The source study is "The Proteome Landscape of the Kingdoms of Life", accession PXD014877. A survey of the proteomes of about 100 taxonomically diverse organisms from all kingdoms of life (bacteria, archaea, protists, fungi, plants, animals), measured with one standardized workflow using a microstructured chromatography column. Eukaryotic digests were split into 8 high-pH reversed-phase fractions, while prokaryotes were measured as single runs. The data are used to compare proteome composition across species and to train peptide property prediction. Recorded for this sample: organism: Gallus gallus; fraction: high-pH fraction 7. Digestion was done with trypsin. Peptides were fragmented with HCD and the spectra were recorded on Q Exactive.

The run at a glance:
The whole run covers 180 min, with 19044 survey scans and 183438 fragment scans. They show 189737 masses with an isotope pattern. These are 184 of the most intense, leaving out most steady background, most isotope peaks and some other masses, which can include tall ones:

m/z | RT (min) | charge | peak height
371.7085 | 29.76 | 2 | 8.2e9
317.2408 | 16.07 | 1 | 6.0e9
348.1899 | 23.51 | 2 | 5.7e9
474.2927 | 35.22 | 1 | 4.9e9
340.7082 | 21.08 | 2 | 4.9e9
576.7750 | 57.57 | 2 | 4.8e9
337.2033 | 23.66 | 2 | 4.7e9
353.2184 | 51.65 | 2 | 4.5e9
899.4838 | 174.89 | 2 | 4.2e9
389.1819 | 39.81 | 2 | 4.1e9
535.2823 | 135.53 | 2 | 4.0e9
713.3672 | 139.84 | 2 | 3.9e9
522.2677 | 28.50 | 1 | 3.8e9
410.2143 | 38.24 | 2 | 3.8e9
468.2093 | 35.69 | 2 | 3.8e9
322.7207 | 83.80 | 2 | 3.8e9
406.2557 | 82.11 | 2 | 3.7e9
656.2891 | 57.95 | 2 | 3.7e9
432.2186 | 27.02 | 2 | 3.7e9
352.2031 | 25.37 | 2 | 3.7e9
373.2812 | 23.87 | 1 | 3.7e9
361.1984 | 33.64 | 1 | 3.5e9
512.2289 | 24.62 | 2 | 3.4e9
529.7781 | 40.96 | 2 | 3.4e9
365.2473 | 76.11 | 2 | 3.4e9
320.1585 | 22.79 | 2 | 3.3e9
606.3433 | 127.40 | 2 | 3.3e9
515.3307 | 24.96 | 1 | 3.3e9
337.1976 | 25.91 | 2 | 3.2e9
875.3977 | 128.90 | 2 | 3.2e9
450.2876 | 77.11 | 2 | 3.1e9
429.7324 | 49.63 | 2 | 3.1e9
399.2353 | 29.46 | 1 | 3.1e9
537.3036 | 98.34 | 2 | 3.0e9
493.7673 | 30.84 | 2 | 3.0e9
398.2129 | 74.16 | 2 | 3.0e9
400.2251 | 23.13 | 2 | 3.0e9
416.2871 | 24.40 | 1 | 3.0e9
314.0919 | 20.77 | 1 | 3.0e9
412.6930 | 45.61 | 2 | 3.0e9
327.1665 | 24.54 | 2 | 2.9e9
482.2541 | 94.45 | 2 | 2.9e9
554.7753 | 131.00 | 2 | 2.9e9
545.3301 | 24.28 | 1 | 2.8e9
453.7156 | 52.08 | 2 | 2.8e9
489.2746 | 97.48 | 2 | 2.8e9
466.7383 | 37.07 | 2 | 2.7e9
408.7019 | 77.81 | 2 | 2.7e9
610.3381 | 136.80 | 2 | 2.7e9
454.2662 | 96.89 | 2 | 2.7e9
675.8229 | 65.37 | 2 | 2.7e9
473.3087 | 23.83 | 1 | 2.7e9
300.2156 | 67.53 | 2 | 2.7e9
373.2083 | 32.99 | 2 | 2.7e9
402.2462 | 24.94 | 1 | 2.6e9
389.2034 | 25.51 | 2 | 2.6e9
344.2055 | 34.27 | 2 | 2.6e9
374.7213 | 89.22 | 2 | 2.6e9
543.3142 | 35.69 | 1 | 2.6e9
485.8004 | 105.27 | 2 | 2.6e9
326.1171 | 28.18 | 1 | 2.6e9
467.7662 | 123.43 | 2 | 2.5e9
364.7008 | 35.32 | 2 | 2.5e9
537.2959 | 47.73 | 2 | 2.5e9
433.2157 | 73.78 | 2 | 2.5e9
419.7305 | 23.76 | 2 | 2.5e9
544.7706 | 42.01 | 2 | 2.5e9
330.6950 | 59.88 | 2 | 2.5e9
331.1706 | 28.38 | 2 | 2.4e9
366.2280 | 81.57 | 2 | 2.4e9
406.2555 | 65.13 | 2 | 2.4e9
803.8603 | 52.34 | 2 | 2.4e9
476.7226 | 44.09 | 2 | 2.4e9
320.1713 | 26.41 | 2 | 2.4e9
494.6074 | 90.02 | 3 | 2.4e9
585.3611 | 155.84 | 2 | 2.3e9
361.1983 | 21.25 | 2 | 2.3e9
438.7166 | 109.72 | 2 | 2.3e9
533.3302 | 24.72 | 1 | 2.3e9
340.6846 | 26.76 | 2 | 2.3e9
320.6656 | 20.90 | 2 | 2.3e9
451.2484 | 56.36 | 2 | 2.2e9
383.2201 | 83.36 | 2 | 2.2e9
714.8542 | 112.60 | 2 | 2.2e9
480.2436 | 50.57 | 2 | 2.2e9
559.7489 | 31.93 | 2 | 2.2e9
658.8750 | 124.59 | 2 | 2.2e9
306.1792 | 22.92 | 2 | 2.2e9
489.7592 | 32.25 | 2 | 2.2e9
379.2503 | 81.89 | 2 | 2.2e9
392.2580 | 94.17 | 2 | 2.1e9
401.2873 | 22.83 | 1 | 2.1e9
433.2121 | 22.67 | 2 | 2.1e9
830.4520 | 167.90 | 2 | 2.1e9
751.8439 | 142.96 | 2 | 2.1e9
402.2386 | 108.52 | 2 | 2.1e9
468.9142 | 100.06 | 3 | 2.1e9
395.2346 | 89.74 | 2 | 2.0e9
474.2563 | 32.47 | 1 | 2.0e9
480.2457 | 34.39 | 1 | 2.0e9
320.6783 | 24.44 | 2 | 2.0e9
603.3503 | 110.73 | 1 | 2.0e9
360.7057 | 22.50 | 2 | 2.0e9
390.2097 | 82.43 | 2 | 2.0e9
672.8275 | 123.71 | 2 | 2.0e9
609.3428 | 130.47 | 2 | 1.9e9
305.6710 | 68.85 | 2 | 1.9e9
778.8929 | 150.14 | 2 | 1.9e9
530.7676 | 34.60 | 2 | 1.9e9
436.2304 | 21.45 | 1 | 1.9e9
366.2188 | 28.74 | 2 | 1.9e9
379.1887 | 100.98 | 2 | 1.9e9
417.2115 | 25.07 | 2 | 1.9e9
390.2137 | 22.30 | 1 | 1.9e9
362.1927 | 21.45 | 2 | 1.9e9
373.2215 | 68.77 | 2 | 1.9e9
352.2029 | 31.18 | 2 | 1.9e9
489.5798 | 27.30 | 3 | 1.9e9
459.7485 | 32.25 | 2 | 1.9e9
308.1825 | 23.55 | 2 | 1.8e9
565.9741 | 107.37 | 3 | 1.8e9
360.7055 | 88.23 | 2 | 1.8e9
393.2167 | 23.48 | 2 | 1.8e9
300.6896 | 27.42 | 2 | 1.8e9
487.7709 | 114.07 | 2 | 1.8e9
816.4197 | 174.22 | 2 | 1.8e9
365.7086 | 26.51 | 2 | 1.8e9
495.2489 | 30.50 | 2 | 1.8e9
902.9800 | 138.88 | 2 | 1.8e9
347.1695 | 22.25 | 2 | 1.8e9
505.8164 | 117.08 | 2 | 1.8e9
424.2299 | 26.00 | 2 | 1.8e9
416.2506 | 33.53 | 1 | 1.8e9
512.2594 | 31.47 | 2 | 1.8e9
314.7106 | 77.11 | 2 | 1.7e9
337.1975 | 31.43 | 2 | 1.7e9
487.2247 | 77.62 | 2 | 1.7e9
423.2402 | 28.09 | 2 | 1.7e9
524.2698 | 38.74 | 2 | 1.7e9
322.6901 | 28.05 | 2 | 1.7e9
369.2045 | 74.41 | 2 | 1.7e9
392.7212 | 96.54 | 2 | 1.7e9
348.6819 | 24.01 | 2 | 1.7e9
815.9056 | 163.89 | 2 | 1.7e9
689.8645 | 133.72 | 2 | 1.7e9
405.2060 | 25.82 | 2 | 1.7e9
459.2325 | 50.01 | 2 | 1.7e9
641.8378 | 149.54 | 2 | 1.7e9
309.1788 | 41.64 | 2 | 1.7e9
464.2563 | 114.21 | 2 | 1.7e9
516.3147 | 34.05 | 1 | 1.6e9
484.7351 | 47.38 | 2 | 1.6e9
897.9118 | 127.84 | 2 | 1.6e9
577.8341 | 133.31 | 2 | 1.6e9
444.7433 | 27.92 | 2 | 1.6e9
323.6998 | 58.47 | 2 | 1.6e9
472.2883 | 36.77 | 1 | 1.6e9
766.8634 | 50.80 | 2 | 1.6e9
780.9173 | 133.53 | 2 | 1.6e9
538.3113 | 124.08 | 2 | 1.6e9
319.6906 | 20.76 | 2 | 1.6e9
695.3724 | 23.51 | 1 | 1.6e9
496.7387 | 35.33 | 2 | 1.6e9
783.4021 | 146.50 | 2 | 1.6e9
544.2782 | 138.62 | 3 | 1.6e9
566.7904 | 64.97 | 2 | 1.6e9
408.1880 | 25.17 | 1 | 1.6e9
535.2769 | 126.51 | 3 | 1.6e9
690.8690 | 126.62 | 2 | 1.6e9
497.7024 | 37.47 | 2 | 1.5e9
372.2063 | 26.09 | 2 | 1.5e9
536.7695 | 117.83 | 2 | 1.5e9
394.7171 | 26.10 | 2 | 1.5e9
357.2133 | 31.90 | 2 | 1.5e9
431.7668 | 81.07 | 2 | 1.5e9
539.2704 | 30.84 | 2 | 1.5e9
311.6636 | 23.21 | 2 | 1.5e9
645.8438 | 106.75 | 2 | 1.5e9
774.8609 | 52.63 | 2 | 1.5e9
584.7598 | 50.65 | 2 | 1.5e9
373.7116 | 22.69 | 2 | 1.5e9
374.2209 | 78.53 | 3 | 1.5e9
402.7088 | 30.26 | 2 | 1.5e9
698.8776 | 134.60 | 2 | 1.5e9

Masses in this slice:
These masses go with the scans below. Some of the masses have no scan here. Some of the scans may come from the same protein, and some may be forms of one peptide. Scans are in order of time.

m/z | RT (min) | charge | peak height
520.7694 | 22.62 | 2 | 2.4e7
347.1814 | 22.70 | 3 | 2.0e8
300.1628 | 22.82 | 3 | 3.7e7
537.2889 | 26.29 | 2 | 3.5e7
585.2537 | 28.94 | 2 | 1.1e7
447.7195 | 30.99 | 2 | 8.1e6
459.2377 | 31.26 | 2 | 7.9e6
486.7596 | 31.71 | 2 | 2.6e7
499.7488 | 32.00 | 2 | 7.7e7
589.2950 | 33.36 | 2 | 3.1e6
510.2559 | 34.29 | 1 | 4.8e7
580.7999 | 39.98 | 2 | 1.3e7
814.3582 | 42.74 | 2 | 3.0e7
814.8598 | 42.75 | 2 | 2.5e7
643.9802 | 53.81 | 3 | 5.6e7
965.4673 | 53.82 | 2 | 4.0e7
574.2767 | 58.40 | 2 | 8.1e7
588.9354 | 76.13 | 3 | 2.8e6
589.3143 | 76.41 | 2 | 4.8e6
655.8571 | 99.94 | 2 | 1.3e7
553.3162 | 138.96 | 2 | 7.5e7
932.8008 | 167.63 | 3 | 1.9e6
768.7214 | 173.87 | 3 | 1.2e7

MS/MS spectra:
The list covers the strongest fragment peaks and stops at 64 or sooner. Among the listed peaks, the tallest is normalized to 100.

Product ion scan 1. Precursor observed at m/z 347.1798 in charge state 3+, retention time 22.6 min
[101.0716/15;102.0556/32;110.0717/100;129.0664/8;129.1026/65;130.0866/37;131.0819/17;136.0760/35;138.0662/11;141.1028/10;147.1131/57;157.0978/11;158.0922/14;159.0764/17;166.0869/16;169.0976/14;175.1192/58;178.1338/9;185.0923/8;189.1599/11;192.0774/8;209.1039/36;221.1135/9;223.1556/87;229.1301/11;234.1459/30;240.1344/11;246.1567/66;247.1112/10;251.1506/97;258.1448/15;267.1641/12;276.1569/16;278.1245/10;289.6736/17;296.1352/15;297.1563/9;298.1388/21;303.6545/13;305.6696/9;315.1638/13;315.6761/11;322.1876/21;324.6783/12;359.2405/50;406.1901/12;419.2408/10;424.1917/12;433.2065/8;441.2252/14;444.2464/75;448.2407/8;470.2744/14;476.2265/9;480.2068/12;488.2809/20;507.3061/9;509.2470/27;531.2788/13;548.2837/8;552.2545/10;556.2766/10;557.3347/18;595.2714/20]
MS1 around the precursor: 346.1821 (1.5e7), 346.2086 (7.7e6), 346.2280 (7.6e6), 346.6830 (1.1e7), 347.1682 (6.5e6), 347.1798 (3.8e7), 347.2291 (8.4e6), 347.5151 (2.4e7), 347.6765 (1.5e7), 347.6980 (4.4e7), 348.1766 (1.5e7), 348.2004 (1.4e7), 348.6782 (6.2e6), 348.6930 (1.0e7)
Peak labels:
175.1192	y1
246.1567	y2
359.2405	y3
488.2809	y4
441.2252	y7²⁺
159.0764	b2
296.1352	b3
424.1917	b4
552.2545	b5
433.2065	b8²⁺
158.0922	y1-NH3
229.1301	y2-NH3
470.2744	y4-H2O
278.1245	b3-H2O
406.1901	b4-H2O
131.0819	a2
101.0716	immonium Q
102.0556	immonium E
110.0717	immonium H
Proposed sequence: SAHQQELAR
Confidence in the match: 0.99
Protein: Nuclear mitotic apparatus protein (NUMA, D8MIU8)

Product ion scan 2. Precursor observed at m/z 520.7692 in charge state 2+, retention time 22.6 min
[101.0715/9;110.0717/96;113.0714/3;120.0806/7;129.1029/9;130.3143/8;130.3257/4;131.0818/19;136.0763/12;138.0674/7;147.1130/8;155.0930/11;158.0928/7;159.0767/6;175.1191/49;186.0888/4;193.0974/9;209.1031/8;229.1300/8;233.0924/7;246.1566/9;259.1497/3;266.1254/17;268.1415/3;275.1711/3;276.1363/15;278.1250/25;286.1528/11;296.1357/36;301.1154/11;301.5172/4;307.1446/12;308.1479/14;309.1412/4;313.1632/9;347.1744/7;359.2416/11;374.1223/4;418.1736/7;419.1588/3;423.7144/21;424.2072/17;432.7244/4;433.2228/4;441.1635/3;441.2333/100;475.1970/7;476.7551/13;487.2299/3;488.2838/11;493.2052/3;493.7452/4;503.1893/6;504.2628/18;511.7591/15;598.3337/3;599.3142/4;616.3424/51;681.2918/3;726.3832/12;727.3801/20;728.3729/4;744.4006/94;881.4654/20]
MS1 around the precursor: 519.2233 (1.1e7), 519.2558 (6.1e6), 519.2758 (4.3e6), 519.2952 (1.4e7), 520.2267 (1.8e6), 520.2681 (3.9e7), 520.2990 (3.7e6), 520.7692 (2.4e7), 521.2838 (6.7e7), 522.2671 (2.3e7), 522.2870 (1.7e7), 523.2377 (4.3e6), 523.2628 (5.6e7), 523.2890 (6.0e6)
Peak labels:
175.1191	y1
246.1566	y2
359.2416	y3
488.2838	y4
616.3424	y5
744.4006	y6
881.4654	y7
441.2333	y7²⁺
476.7551	y8²⁺
159.0767	b2
296.1357	b3
681.2918	b6
158.0928	y1-NH3
229.1300	y2-NH3
598.3337	y5-H2O
599.3142	y5-NH3
727.3801	y6-NH3
432.7244	y7-NH3²⁺
278.1250	b3-H2O
424.2072	b8-H2O²⁺
131.0818	a2
268.1415	a3
511.7591	precursor-NH3²⁺
209.1031	int. AH
266.1254	int. HQ
101.0715	immonium Q
110.0717	immonium H
433.2228	y7-NH3²⁺ 13C
Proposed sequence: SAHQQELAR at M+1
Confidence in the match: 0.99
Protein: Nuclear mitotic apparatus protein (NUMA, D8MIU8)

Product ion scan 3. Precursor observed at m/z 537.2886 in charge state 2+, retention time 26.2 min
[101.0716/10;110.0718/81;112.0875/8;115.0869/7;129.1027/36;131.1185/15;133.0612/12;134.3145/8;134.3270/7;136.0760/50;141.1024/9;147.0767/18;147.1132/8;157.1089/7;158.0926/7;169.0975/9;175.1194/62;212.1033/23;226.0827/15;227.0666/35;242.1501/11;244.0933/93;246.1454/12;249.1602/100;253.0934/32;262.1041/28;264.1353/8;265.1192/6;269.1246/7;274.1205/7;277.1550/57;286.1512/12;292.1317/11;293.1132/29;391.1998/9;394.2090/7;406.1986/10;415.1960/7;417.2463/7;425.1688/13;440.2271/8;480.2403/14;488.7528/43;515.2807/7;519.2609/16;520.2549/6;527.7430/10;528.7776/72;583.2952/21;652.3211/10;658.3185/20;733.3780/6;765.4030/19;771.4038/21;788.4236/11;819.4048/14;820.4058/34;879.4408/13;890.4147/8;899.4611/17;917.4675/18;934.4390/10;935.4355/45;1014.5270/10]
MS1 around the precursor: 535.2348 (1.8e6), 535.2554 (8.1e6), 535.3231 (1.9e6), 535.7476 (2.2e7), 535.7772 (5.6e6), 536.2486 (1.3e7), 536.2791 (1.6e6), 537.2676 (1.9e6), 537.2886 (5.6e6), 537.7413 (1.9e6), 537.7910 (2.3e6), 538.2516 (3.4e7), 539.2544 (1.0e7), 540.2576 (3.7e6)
Peak labels:
175.1194	y1
788.4236	y7
917.4675	y8
286.1512	b2
415.1960	b3
658.3185	b6
771.4038	b7
899.4611	b8
157.1089	y1-H2O
158.0926	y1-NH3
269.1246	b2-NH3
528.7776	precursor-NH3²⁺
101.0716	immonium Q
112.0875	immonium R-NH3
Proposed sequence: REETAALQR
Confidence in the match: 0.99
Protein: Nuclear mitotic apparatus protein (NUMA, D8MIU8)

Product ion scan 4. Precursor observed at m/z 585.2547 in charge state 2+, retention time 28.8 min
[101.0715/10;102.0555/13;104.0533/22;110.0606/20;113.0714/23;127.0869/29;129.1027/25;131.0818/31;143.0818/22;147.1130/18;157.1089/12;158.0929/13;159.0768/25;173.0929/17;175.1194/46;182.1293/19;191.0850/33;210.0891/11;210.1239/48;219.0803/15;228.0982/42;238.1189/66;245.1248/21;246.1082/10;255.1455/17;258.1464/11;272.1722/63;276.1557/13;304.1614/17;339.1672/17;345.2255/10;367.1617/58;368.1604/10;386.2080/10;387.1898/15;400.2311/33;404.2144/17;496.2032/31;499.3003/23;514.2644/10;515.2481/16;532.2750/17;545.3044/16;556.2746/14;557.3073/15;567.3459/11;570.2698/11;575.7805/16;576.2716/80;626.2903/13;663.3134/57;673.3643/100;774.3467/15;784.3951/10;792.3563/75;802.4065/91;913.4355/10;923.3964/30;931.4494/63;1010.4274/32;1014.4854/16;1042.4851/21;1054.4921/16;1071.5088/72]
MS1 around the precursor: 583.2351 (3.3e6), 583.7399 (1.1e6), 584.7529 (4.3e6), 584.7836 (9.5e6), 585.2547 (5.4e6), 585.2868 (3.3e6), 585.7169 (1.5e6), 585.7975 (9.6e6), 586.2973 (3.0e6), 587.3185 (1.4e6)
Peak labels:
147.1130	y1
276.1557	y2
404.2144	y3
532.2750	y4
663.3134	y5
792.3563	y6
923.3964	y7
1010.4274	y8
159.0768	b2
246.1082	b3
129.1027	y1-H2O
258.1464	y2-H2O
386.2080	y3-H2O
387.1898	y3-NH3
514.2644	y4-H2O
515.2481	y4-NH3
774.3467	y6-H2O
228.0982	b3-H2O
131.0818	a2
101.0715	immonium Q
102.0555	immonium E
104.0533	immonium M
Proposed sequence: ASSMEMQQEK at M+1
Confidence in the match: 0.99
Protein: Nuclear mitotic apparatus protein (NUMA, D8MIU8)

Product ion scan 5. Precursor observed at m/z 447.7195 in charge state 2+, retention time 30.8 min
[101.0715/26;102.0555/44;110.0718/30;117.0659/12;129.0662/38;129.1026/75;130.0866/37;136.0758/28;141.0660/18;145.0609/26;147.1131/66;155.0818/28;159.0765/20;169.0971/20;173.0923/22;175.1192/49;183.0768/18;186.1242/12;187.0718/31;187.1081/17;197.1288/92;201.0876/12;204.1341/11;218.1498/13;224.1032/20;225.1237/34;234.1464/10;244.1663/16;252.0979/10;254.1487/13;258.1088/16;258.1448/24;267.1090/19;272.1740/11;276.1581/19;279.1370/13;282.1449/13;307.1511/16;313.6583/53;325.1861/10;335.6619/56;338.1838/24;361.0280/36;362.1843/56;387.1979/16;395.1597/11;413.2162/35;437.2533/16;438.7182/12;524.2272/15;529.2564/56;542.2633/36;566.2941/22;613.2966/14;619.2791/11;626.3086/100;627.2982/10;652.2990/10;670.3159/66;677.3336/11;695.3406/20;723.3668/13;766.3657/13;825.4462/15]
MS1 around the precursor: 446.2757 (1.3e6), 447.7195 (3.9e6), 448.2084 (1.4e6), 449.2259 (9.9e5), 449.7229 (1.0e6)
Peak labels:
147.1131	y1
276.1581	y2
413.2162	y3
542.2633	y4
613.2966	y5
307.1511	y5²⁺
670.3159	y6
335.6619	y6²⁺
225.1237	b2
282.1449	b3
619.2791	b6
129.1026	y1-H2O
130.0866	y1-NH3
258.1448	y2-H2O
197.1288	a2
254.1487	a3
438.7182	precursor-H2O²⁺
258.1088	int. GAE
101.0715	immonium Q
102.0555	immonium E
110.0718	immonium H
Proposed sequence: (-17.03)-QLGAEHEK
Confidence in the match: 0.99
Protein: Nuclear mitotic apparatus protein (NUMA, D8MIU8)

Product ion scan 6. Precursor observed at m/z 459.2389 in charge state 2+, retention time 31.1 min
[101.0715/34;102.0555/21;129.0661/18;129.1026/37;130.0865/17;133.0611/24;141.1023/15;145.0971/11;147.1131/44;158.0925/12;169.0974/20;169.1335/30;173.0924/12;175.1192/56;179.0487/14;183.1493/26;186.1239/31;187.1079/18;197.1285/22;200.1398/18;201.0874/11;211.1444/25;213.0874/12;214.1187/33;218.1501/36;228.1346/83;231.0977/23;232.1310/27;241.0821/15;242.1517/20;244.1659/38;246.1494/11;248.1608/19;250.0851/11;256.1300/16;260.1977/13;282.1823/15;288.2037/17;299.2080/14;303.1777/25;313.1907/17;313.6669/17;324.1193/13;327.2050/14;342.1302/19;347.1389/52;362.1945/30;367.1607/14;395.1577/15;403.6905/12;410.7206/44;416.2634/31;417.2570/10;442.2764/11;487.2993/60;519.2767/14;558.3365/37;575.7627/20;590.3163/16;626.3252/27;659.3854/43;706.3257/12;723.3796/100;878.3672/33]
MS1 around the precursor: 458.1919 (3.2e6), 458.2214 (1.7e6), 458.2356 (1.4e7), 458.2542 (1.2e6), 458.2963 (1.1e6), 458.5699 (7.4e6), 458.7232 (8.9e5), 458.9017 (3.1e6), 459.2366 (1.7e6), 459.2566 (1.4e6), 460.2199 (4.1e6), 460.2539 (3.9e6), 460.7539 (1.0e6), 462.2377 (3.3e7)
Peak labels:
175.1192	y1
303.1777	y2
416.2634	y3
487.2993	y4
558.3365	y5
659.3854	y6
158.0925	y1-NH3
241.0821	b2-H2O
342.1302	b3-H2O
102.0555	a1
231.0977	a2
101.0715	immonium Q
Proposed sequence: EETAALQR
Confidence in the match: 0.98
Protein: Nuclear mitotic apparatus protein (NUMA, D8MIU8)

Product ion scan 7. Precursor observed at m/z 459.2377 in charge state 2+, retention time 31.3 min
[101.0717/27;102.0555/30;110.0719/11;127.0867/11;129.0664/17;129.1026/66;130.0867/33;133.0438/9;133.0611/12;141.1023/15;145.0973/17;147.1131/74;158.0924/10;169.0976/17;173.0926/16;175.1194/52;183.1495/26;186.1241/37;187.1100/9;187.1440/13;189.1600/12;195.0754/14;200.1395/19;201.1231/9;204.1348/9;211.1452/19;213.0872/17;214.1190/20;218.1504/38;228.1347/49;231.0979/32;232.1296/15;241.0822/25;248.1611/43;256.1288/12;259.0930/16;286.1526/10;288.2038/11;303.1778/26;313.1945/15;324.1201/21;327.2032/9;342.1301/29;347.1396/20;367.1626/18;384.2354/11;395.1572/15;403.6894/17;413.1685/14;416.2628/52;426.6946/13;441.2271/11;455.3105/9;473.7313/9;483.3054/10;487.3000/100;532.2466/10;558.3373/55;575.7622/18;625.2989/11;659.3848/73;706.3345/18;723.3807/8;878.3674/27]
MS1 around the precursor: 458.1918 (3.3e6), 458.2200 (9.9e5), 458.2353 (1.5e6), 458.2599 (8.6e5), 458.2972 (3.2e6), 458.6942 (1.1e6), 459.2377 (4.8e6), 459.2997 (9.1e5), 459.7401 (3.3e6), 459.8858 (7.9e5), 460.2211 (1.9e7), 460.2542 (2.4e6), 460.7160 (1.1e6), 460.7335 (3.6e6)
Same precursor as scan 6 and at about the same time. Recurring here: scan 6's y1, y2, y3, y4, y5 and y6.
Peak labels:
175.1194	y1
303.1778	y2
416.2628	y3
487.3000	y4
558.3373	y5
659.3848	y6
259.0930	b2
158.0924	y1-NH3
286.1526	y2-NH3
241.0822	b2-H2O
342.1301	b3-H2O
413.1685	b4-H2O
102.0555	a1
231.0979	a2
101.0717	immonium Q
Proposed sequence: EETAALQR
Confidence in the match: 0.98
Protein: Nuclear mitotic apparatus protein (NUMA, D8MIU8)

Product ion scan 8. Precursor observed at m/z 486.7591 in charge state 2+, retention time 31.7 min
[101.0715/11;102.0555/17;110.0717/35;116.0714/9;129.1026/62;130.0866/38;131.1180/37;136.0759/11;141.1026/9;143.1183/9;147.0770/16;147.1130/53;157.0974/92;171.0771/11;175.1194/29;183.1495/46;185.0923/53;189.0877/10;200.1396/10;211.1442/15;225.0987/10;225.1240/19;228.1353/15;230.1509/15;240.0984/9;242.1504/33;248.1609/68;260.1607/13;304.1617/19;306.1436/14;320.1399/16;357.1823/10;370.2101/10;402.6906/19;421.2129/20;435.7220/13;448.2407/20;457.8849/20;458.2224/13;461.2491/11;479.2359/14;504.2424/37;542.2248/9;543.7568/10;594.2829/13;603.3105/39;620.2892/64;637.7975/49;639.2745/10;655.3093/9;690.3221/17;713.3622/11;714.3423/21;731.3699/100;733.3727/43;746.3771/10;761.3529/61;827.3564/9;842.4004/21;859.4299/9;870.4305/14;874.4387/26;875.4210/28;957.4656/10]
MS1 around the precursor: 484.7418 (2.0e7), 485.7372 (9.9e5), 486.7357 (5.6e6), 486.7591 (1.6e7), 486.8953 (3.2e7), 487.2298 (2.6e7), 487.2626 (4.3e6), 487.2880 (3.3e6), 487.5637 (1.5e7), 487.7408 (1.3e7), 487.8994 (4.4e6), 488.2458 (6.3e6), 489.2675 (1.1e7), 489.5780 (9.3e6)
Peak labels:
175.1194	y1
304.1617	y2
504.2424	y4
603.3105	y5
731.3699	y6
859.4299	y7
242.1504	b2
370.2101	b3
713.3622	y6-H2O
714.3423	y6-NH3
357.1823	y6-H2O²⁺
842.4004	y7-NH3
421.2129	y7-H2O²⁺
225.1240	b2-NH3
101.0715	immonium Q
102.0555	immonium E
Proposed sequence: LQQVAEER
Confidence in the match: 0.95
Protein: Nuclear mitotic apparatus protein (NUMA, D8MIU8)

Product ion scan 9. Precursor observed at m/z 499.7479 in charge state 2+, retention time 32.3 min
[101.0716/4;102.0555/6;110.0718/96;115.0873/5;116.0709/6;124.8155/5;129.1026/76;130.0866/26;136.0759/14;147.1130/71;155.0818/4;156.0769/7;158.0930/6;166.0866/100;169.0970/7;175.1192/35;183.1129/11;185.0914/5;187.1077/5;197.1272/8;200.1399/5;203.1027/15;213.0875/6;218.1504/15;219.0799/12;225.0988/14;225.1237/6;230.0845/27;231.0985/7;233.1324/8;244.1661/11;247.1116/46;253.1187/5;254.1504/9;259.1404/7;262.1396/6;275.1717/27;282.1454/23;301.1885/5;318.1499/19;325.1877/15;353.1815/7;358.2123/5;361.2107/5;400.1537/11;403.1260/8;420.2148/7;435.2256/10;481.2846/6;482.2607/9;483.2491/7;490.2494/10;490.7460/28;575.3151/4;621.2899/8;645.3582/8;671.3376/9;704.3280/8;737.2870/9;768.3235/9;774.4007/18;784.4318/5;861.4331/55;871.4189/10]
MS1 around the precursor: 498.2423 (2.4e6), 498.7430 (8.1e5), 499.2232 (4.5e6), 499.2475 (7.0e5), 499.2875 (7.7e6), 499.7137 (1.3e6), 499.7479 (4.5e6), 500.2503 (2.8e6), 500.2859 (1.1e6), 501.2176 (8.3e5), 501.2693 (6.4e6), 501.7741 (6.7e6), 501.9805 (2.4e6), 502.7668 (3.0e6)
Peak labels:
175.1192	y1
645.3582	y5
774.4007	y6
861.4331	y7
225.0988	b2
158.0930	y1-NH3
490.7460	precursor-H2O²⁺
102.0555	immonium E
110.0718	immonium H
Proposed sequence: HSEEELVR
Confidence in the match: 0.98
Protein: Nuclear mitotic apparatus protein (NUMA, D8MIU8)

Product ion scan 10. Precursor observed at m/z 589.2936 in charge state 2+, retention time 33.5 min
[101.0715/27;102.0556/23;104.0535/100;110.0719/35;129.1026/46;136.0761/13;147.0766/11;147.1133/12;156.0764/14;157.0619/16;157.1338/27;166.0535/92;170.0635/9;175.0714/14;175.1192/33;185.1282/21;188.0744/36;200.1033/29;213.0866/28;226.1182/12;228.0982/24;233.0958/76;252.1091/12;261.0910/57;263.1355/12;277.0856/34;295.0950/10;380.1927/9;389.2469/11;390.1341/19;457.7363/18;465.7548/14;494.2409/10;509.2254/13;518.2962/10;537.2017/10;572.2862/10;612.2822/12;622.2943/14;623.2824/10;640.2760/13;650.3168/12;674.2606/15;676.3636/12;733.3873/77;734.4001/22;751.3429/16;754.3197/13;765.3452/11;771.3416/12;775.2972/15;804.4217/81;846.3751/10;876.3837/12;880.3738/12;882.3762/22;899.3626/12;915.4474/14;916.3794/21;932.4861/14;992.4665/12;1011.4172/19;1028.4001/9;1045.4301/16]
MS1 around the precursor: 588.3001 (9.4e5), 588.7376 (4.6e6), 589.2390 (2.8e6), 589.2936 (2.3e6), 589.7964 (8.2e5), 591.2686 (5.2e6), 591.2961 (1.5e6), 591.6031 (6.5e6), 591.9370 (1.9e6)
Peak labels:
175.1192	y1
389.2469	y3
518.2962	y4
676.3636	y6
733.3873	y7
804.4217	y8
932.4861	y9
175.0714	b2
915.4474	y9-NH3
457.7363	y9-H2O²⁺
157.0619	b2-H2O
228.0982	b3-H2O
147.0766	a2
101.0715	immonium Q
102.0556	immonium E
Proposed sequence: SSAQAGSAETLR
Confidence in the match: 0.99
Protein: Nuclear mitotic apparatus protein (NUMA, D8MIU8)

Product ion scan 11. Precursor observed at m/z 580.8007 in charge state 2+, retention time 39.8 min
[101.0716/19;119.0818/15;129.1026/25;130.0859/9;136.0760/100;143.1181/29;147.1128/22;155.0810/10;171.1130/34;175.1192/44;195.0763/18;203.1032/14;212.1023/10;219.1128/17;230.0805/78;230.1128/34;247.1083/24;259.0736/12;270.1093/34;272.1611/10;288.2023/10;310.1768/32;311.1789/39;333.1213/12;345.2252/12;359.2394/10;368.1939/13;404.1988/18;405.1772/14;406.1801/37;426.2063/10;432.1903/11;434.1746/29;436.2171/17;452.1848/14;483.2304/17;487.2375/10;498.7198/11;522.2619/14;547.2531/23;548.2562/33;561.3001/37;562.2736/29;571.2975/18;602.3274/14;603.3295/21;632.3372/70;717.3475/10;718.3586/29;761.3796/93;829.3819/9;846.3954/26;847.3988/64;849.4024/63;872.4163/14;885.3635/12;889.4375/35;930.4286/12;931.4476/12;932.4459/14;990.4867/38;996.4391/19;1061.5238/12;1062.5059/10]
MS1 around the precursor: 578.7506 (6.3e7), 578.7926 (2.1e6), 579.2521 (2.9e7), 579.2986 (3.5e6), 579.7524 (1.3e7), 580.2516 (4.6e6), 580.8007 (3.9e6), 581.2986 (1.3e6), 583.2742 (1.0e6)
Peak labels:
175.1192	y1
345.2252	y3
561.3001	y5
632.3372	y6
761.3796	y7
889.4375	y8
990.4867	y9
1061.5238	y10
171.1130	b2
272.1611	b3
872.4163	y8-NH3
436.2171	y8-H2O²⁺
487.2375	y9-NH3²⁺
522.2619	y10-H2O²⁺
143.1181	a2
101.0716	immonium Q
Proposed sequence: VATQEASEVAR
Confidence in the match: 0.99
Protein: Nuclear mitotic apparatus protein (NUMA, D8MIU8)

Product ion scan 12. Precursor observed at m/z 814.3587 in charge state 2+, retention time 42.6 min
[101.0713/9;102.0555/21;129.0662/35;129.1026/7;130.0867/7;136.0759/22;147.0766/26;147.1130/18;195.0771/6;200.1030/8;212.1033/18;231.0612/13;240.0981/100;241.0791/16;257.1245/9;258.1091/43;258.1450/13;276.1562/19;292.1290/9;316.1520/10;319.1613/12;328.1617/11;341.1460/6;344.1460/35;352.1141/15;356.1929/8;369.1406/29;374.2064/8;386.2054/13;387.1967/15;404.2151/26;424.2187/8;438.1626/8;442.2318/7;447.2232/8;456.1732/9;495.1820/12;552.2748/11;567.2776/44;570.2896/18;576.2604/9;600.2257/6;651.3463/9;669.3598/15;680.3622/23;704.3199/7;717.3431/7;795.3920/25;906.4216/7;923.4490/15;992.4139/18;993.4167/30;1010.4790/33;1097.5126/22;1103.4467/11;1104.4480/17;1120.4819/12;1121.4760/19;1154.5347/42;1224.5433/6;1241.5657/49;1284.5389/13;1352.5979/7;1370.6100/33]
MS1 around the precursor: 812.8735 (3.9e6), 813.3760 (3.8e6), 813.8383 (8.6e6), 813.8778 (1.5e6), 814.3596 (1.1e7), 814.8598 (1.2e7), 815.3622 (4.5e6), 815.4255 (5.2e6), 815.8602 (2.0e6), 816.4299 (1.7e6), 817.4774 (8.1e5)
Peak labels:
147.1130	y1
276.1562	y2
404.2151	y3
567.2776	y4
680.3622	y5
795.3920	y6
923.4490	y7
1010.4790	y8
1097.5126	y9
1154.5347	y10
1241.5657	y11
1370.6100	y12
258.1091	b2
129.1026	y1-H2O
130.0867	y1-NH3
258.1450	y2-H2O
386.2054	y3-H2O
906.4216	y7-NH3
1224.5433	y11-NH3
1352.5979	y12-H2O
240.0981	b2-H2O
241.0791	b2-NH3
369.1406	b3-H2O
456.1732	b4-H2O
600.2257	b6-H2O
102.0555	a1
292.1290	int. YQ
101.0713	immonium Q
136.0759	immonium Y
Proposed sequence: EQESGSSQDLYQEK
Confidence in the match: 0.99
Protein: Nuclear mitotic apparatus protein (NUMA, D8MIU8)

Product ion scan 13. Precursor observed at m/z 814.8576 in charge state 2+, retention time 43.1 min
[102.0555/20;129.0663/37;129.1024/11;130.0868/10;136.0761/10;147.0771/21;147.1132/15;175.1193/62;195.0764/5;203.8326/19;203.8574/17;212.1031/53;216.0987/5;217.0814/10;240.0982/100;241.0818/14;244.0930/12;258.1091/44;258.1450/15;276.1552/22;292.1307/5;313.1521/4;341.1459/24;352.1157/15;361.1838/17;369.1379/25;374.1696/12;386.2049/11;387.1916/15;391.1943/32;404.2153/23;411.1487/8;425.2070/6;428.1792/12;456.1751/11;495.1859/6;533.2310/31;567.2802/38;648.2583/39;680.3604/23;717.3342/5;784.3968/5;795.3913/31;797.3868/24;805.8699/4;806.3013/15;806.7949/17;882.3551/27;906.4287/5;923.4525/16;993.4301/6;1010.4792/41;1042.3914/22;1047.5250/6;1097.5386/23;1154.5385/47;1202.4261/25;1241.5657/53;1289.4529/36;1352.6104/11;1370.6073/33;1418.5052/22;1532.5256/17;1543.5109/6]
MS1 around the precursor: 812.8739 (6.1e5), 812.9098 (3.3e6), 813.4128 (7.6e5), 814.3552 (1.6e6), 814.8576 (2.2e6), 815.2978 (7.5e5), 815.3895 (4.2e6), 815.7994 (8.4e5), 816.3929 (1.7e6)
Peak labels:
147.1132	y1
276.1552	y2
404.2153	y3
567.2802	y4
680.3604	y5
795.3913	y6
923.4525	y7
1010.4792	y8
1154.5385	y10
1241.5657	y11
1370.6073	y12
258.1091	b2
129.1024	y1-H2O
130.0868	y1-NH3
258.1450	y2-H2O
386.2049	y3-H2O
387.1916	y3-NH3
906.4287	y7-NH3
1352.6104	y12-H2O
240.0982	b2-H2O
241.0818	b2-NH3
369.1379	b3-H2O
456.1751	b4-H2O
102.0555	a1
216.0987	int. SQ
217.0814	int. ES
244.0930	int. QD
292.1307	int. YQ
136.0761	immonium Y
Proposed sequence: EQESGSSQDLYQEK at M+1
Confidence in the match: 0.99
Protein: Nuclear mitotic apparatus protein (NUMA, D8MIU8)

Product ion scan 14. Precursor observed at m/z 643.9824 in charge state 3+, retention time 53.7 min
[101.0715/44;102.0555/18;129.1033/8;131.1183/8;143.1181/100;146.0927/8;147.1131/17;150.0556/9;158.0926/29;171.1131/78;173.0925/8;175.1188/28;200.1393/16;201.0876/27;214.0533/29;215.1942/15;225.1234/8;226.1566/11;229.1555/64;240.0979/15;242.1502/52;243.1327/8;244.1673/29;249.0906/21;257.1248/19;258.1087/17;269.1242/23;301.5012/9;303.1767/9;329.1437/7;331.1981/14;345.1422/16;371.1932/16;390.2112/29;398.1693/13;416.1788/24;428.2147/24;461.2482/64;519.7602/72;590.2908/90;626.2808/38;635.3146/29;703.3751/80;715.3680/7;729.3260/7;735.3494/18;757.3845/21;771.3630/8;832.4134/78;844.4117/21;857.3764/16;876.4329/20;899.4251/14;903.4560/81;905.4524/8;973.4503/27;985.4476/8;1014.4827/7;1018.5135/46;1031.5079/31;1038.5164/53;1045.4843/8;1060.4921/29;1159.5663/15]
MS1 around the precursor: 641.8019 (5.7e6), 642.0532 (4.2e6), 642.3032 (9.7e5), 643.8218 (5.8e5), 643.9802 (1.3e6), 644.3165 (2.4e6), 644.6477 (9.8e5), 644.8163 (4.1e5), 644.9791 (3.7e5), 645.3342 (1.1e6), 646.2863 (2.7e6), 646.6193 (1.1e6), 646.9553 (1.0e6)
Peak labels:
175.1188	y1
303.1767	y2
390.2112	y3
461.2482	y4
590.2908	y5
703.3751	y6
832.4134	y7
903.4560	y8
1031.5079	y9
1159.5663	y10
171.1131	b2
242.1502	b3
371.1932	b4
428.2147	b5
771.3630	b8
899.4251	b9
158.0926	y1-NH3
1014.4827	y9-NH3
635.3146	y11-H2O²⁺
626.2808	b7-NH3
143.1181	a2
173.0925	int. AE-CO
201.0876	int. AE
225.1234	int. EL-H2O
240.0979	int. AEG-H2O
243.1327	int. EL
257.1248	int. QQ
258.1087	int. AEG
329.1437	int. QAE
345.1422	int. AEGS
416.1788	int. EASQ
101.0715	immonium Q
102.0555	immonium E
Proposed sequence: AVAEGSQQQQAELEASQR
Confidence in the match: 0.99
Protein: a variant or close relative of Nuclear mitotic apparatus protein (NUMA, D8MIU8)

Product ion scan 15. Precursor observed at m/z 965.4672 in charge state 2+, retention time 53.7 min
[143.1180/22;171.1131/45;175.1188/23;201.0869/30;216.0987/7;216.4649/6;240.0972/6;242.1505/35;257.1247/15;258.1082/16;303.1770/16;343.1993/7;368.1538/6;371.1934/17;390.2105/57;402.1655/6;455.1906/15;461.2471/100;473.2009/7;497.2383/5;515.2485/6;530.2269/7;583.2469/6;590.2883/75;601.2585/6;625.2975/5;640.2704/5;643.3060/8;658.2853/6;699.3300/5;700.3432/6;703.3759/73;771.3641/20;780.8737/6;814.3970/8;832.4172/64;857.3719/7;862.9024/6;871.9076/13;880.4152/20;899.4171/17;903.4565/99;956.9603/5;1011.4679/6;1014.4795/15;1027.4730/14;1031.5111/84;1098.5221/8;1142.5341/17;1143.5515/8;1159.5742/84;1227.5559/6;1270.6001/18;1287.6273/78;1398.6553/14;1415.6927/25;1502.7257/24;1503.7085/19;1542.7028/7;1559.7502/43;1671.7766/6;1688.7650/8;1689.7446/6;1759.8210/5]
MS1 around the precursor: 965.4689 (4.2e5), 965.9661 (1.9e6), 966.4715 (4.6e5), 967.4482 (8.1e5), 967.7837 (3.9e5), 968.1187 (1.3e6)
Same neutral mass as scan 14, in a different charge state and at about the same time. Recurring here: scan 14's y3, y4, y5, y6, y7, y8, y9 and y10.
Peak labels:
175.1188	y1
303.1770	y2
390.2105	y3
461.2471	y4
590.2883	y5
703.3759	y6
832.4172	y7
903.4565	y8
1031.5111	y9
1159.5742	y10
1287.6273	y11
1415.6927	y12
1502.7257	y13
1559.7502	y14
1688.7650	y15
1759.8210	y16
880.4152	y16²⁺
171.1131	b2
242.1505	b3
371.1934	b4
515.2485	b6
643.3060	b7
771.3641	b8
899.4171	b9
1027.4730	b10
1098.5221	b11
1227.5559	b12
814.3970	y7-H2O
1014.4795	y9-NH3
1142.5341	y10-NH3
1270.6001	y11-NH3
1398.6553	y12-NH3
1542.7028	y14-NH3
1671.7766	y15-NH3
871.9076	y16-NH3²⁺
497.2383	b6-H2O
625.2975	b7-H2O
143.1180	a2
343.1993	a4
956.9603	precursor-NH3²⁺
201.0869	int. AE
216.0987	int. SQ
240.0972	int. AEG-H2O
257.1247	int. QQ
258.1082	int. AEG
402.1655	int. EGSQ
Proposed sequence: AVAEGSQQQQAELEASQR
Confidence in the match: 0.99
Protein: a variant or close relative of Nuclear mitotic apparatus protein (NUMA, D8MIU8)

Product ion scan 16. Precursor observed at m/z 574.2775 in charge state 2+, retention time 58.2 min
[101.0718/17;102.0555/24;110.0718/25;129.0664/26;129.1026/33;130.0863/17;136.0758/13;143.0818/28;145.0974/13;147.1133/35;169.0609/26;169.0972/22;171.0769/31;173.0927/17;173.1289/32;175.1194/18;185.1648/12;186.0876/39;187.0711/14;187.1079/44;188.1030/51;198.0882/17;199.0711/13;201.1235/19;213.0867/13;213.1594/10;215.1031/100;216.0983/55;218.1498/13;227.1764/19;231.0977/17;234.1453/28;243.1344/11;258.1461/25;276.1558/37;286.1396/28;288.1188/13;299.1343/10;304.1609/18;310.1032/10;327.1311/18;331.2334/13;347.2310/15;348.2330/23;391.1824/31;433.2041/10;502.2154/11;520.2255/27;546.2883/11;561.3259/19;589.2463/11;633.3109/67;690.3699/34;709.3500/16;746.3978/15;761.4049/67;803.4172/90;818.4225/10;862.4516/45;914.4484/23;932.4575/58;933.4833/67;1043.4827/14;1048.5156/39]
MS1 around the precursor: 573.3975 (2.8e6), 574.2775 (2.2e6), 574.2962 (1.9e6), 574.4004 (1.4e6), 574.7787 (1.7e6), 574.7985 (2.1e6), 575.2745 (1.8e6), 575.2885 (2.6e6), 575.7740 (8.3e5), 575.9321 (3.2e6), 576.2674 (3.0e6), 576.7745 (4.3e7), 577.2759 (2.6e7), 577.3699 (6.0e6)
Peak labels:
147.1133	y1
276.1558	y2
391.1824	y3
520.2255	y4
633.3109	y5
746.3978	y6
803.4172	y7
932.4575	y8
216.0983	b2
129.1026	y1-H2O
130.0863	y1-NH3
258.1461	y2-H2O
502.2154	y4-H2O
914.4484	y8-H2O
198.0882	b2-H2O
199.0711	b2-NH3
327.1311	b3-H2O
188.1030	a2
288.1188	int. TEG
102.0555	immonium E
Proposed sequence: NTEGILEDEK
Confidence in the match: 0.99
Protein: Nuclear mitotic apparatus protein (NUMA, D8MIU8)
Probably co-isolated: VDATAETELAK/2 at m/z 574.30, with b2 215.1031, y2 218.1498, b3 286.1396, y3 331.2334, y5 561.3259, y6 690.3699, y7 761.4049, y8 862.4516, y10 1048.5156

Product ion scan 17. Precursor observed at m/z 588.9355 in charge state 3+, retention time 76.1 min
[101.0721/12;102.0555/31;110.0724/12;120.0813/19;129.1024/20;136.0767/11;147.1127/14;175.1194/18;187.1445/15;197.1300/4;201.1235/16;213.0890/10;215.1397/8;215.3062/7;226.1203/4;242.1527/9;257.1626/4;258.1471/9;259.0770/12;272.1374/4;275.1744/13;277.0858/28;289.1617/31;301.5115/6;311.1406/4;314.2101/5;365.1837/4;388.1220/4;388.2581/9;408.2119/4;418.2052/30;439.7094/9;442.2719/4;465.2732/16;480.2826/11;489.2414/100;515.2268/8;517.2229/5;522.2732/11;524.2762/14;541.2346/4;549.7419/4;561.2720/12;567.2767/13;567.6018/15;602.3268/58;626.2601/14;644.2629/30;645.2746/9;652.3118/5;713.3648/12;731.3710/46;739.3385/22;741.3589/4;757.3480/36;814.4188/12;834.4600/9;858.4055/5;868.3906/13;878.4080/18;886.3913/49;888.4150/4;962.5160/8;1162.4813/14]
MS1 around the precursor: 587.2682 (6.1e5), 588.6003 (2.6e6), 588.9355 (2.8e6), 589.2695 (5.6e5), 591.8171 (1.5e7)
Peak labels:
175.1194	y1
289.1617	y2
418.2052	y3
489.2414	y4
602.3268	y5
731.3710	y6
878.4080	y7
439.7094	y7²⁺
515.2268	b4
644.2629	b5
757.3480	b6
886.3913	b7
517.2229	b8²⁺
1162.4813	b9
272.1374	y2-NH3
713.3648	y6-H2O
626.2601	b5-H2O
739.3385	b6-H2O
868.3906	b7-H2O
102.0555	a1
259.0770	int. EM(+15.99)-H2O
277.0858	int. EM(+15.99)
Proposed sequence: ENRDELEM(+15.99)ELAENR at M+1
Confidence in the match: 0.99
Protein: Nuclear mitotic apparatus protein (NUMA, D8MIU8)

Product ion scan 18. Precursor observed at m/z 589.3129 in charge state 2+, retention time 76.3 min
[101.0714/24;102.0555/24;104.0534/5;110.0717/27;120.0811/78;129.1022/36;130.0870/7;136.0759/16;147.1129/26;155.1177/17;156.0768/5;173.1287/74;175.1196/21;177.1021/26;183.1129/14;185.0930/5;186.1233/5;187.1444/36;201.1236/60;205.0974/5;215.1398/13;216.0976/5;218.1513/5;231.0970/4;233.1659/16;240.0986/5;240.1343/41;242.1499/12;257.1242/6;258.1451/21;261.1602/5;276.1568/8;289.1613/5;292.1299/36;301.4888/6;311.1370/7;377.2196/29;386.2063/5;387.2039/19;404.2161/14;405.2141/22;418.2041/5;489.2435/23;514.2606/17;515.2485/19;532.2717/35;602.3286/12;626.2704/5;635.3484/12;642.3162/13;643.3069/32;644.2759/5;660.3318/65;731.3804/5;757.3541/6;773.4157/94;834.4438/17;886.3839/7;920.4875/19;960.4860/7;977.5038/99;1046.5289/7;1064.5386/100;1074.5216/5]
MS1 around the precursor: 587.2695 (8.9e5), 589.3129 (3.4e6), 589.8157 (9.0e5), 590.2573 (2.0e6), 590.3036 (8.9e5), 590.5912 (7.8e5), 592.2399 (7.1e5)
Peak labels:
147.1129	y1
276.1568	y2
404.2161	y3
532.2717	y4
660.3318	y5
773.4157	y6
920.4875	y7
977.5038	y8
1064.5386	y9
201.1236	b2
258.1451	b3
405.2141	b4
129.1022	y1-H2O
130.0870	y1-NH3
386.2063	y3-H2O
514.2606	y4-H2O
515.2485	y4-NH3
642.3162	y5-H2O
643.3069	y5-NH3
960.4860	y8-NH3
1046.5289	y9-H2O
183.1129	b2-H2O
240.1343	b3-H2O
173.1287	a2
377.2196	a4
177.1021	int. GF-CO
205.0974	int. GF
233.1659	int. FL-CO
242.1499	int. LQ
257.1242	int. QQ
261.1602	int. FL
292.1299	int. SGF
101.0714	immonium Q
102.0555	immonium E
120.0811	immonium F
Proposed sequence: LSGFLQQQEK
Confidence in the match: 0.99
Protein: Nuclear mitotic apparatus protein (NUMA, D8MIU8)

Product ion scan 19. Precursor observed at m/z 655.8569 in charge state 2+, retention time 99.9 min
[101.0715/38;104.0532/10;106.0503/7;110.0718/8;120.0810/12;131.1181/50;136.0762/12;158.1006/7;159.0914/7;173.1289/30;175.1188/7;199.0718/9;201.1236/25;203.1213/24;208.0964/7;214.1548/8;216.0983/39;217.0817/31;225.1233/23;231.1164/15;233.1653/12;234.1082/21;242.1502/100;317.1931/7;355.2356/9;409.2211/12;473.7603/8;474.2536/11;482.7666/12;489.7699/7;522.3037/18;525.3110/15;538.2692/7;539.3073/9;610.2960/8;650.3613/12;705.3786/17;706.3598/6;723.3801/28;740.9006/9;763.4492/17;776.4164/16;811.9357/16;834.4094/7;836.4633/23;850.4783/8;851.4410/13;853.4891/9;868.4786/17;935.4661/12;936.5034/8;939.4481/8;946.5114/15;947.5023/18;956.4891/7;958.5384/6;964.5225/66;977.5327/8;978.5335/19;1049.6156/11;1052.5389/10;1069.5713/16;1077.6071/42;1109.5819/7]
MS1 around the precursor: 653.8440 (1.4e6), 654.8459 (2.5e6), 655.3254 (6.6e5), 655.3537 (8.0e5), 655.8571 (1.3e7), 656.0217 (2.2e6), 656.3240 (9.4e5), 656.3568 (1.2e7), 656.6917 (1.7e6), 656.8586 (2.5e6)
Peak labels:
106.0503	y1
234.1082	y2
956.4891	y9
1069.5713	y10
242.1502	b2
355.2356	b3
650.3613	b6
763.4492	b7
850.4783	b8
964.5225	b9
482.7666	b9²⁺
1077.6071	b10
539.3073	b10²⁺
216.0983	y2-H2O
217.0817	y2-NH3
939.4481	y9-NH3
1052.5389	y10-NH3
225.1233	b2-NH3
946.5114	b9-H2O
947.5023	b9-NH3
473.7603	b9-H2O²⁺
474.2536	b9-NH3²⁺
214.1548	a2
1049.6156	a10
173.1289	int. IS-CO
201.1236	int. IS
409.2211	int. LGTH
101.0715	immonium Q
110.0718	immonium H
Proposed sequence: LQLGTHISNLQS
Confidence in the match: 0.99
Protein: Nuclear mitotic apparatus protein (NUMA, D8MIU8)

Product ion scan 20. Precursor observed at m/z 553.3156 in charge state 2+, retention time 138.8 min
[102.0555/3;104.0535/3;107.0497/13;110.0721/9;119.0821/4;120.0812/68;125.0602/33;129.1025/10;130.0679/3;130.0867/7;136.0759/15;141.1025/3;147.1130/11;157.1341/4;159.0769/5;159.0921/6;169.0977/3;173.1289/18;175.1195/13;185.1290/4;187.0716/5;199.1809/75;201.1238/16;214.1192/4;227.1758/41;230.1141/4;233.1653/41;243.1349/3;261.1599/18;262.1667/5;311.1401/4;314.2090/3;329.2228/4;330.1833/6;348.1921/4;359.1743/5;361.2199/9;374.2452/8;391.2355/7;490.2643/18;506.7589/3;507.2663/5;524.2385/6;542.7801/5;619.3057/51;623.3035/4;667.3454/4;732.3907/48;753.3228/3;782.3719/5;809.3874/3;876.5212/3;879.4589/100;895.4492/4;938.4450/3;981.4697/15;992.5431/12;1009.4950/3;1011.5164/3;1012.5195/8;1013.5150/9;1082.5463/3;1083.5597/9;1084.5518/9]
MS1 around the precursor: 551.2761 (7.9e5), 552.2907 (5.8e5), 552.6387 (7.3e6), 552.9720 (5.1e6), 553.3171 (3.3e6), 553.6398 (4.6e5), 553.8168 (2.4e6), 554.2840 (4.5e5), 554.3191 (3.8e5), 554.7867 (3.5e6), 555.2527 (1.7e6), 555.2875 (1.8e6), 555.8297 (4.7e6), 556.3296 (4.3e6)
Peak labels:
175.1195	y1
361.2199	y3
490.2643	y4
619.3057	y5
732.3907	y6
879.4589	y7
992.5431	y8
227.1758	b2
374.2452	b3
199.1809	a2
233.1653	int. LF-CO
243.1349	int. LE
261.1599	int. LF
102.0555	immonium E
120.0812	immonium F
Proposed sequence: LLFLEESVR
Confidence in the match: 0.99
Protein: Nuclear mitotic apparatus protein (NUMA, D8MIU8)

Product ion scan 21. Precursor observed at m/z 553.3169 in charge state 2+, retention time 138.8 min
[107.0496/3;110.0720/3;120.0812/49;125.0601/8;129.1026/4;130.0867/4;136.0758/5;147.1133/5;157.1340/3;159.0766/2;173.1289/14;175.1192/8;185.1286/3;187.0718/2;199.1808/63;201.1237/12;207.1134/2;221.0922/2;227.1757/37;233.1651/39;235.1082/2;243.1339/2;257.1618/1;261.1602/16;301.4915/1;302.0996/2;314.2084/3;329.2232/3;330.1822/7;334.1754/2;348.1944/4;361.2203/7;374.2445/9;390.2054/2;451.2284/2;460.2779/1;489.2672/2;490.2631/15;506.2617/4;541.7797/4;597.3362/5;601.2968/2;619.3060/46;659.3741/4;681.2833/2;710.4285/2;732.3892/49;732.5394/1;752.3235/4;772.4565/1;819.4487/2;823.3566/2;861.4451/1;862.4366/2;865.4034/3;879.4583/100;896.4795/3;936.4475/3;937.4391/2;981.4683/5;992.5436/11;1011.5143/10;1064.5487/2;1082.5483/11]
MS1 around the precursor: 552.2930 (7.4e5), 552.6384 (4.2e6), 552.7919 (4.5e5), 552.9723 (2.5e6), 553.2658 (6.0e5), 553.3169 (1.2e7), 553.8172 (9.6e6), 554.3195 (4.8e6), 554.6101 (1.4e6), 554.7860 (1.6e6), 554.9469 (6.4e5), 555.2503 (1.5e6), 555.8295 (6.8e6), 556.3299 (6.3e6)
The same precursor as scan 20 and at about the same time. The peaks in common include that scan's b3, y1, y3, y4, y5, y6, y7 and y8.
Peak labels:
175.1192	y1
361.2203	y3
490.2631	y4
619.3060	y5
732.3892	y6
879.4583	y7
992.5436	y8
227.1757	b2
374.2445	b3
257.1618	y2-NH3
601.2968	y5-H2O
861.4451	y7-H2O
862.4366	y7-NH3
199.1808	a2
243.1339	int. LE
390.2054	int. FLE
120.0812	immonium F
Proposed sequence: LLFLEESVR
Confidence in the match: 0.98
Protein: Nuclear mitotic apparatus protein (NUMA, D8MIU8)
Probably co-isolated: IFSIIADGEIHEAIK/3 at m/z 552.64, with y1 147.1133, b2 261.1602, b3 348.1944, y4 460.2779, y5 597.3362, y8 896.4795, y9 1011.5143, y10 1082.5483

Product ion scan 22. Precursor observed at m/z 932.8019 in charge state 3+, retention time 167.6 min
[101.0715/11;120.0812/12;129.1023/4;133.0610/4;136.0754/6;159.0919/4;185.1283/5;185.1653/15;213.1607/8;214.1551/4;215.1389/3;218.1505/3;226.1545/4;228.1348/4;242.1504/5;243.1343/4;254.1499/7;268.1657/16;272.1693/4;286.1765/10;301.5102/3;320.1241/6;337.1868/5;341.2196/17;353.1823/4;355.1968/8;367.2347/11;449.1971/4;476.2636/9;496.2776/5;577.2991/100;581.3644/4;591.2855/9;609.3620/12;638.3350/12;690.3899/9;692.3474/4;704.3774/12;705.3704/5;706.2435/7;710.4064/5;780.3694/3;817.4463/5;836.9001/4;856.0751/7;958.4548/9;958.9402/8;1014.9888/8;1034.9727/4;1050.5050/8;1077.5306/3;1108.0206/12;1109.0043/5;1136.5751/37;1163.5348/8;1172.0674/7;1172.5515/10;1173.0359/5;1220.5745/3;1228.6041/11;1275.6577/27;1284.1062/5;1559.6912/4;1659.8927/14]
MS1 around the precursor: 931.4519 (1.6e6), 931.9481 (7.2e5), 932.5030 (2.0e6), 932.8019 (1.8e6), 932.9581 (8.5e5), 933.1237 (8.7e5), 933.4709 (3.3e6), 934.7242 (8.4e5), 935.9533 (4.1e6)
Peak labels:
218.1505	y2
692.3474	y6
1077.5306	y10
1559.6912	y14
780.3694	y14²⁺
836.9001	y15²⁺
958.4548	y17²⁺
1014.9888	y18²⁺
1050.5050	y19²⁺
1108.0206	y20²⁺
1172.0674	y21²⁺
1228.6041	y22²⁺
213.1607	b2
341.2196	b3
129.1023	y1-H2O
1163.5348	y21-NH3²⁺
1284.1062	y23-NH3²⁺
185.1653	a2
101.0715	immonium Q
Proposed sequence: LVQLQDALNELSEEHNSALMQSQAK
Confidence in the match: 0.99
Protein: Nuclear mitotic apparatus protein (NUMA, D8MIU8)

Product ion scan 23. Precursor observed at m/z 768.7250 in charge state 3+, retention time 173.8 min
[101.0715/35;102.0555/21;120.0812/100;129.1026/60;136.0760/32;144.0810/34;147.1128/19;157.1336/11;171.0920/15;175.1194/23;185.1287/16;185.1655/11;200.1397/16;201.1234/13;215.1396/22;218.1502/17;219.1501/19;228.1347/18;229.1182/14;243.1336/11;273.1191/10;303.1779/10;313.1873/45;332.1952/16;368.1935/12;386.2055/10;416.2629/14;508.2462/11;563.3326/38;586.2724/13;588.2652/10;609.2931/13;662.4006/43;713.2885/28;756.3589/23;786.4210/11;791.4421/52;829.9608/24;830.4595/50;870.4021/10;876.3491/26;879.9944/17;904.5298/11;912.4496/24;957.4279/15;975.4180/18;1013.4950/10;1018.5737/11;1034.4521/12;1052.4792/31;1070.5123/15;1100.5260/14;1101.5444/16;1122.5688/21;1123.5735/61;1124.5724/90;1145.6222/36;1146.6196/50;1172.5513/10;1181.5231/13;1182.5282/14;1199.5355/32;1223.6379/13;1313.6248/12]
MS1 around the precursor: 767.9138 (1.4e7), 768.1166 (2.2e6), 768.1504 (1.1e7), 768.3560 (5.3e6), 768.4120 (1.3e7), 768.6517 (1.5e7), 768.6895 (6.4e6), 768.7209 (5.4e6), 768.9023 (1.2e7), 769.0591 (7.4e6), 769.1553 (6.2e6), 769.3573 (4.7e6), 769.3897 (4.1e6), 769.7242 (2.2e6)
Peak labels:
175.1194	y1
303.1779	y2
416.2629	y3
563.3326	y4
662.4006	y5
791.4421	y6
904.5298	y7
1018.5737	y8
870.4021	b7
957.4279	b8
1070.5123	b9
219.1501	a2
101.0715	immonium Q
102.0555	immonium E
120.0812	immonium F
Proposed sequence: FVLDHEESLSENLEVFLQR
Confidence in the match: 0.99
Protein: Nuclear mitotic apparatus protein (NUMA, D8MIU8)

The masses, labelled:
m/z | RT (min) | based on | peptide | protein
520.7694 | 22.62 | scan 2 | SAHQQELAR at M+1 | NUMA
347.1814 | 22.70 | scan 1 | SAHQQELAR | NUMA
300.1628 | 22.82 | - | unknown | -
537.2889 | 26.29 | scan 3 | REETAALQR | NUMA
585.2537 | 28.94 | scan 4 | ASSMEMQQEK at M+1 | NUMA
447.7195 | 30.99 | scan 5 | (-17.03)-QLGAEHEK | NUMA
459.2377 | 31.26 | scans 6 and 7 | EETAALQR | NUMA
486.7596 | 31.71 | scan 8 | LQQVAEER | NUMA
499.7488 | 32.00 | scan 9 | HSEEELVR | NUMA
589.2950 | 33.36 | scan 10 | SSAQAGSAETLR | NUMA
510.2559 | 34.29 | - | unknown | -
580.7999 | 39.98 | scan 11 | VATQEASEVAR | NUMA
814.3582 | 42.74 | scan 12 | EQESGSSQDLYQEK | NUMA
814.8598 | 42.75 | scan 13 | EQESGSSQDLYQEK at M+1 | NUMA
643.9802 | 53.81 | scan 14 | AVAEGSQQQQAELEASQR | a variant or close relative of NUMA
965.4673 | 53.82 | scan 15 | AVAEGSQQQQAELEASQR | a variant or close relative of NUMA
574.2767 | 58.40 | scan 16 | NTEGILEDEK | NUMA
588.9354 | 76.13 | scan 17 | ENRDELEM(+15.99)ELAENR at M+1 | NUMA
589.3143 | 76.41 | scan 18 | LSGFLQQQEK | NUMA
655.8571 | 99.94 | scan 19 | LQLGTHISNLQS | NUMA
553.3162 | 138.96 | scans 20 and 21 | LLFLEESVR | NUMA
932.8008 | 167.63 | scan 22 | LVQLQDALNELSEEHNSALMQSQAK | NUMA
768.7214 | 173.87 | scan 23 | FVLDHEESLSENLEVFLQR | NUMA

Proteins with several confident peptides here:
- Scans 1, 2, 3, 4, 5, 6, 7, 8, 9, 10, 11, 12, 13, 14, 15, 16, 17, 18, 19, 20, 21, 22 and 23: 18 peptides of Nuclear mitotic apparatus protein (NUMA, D8MIU8) or of its close relatives.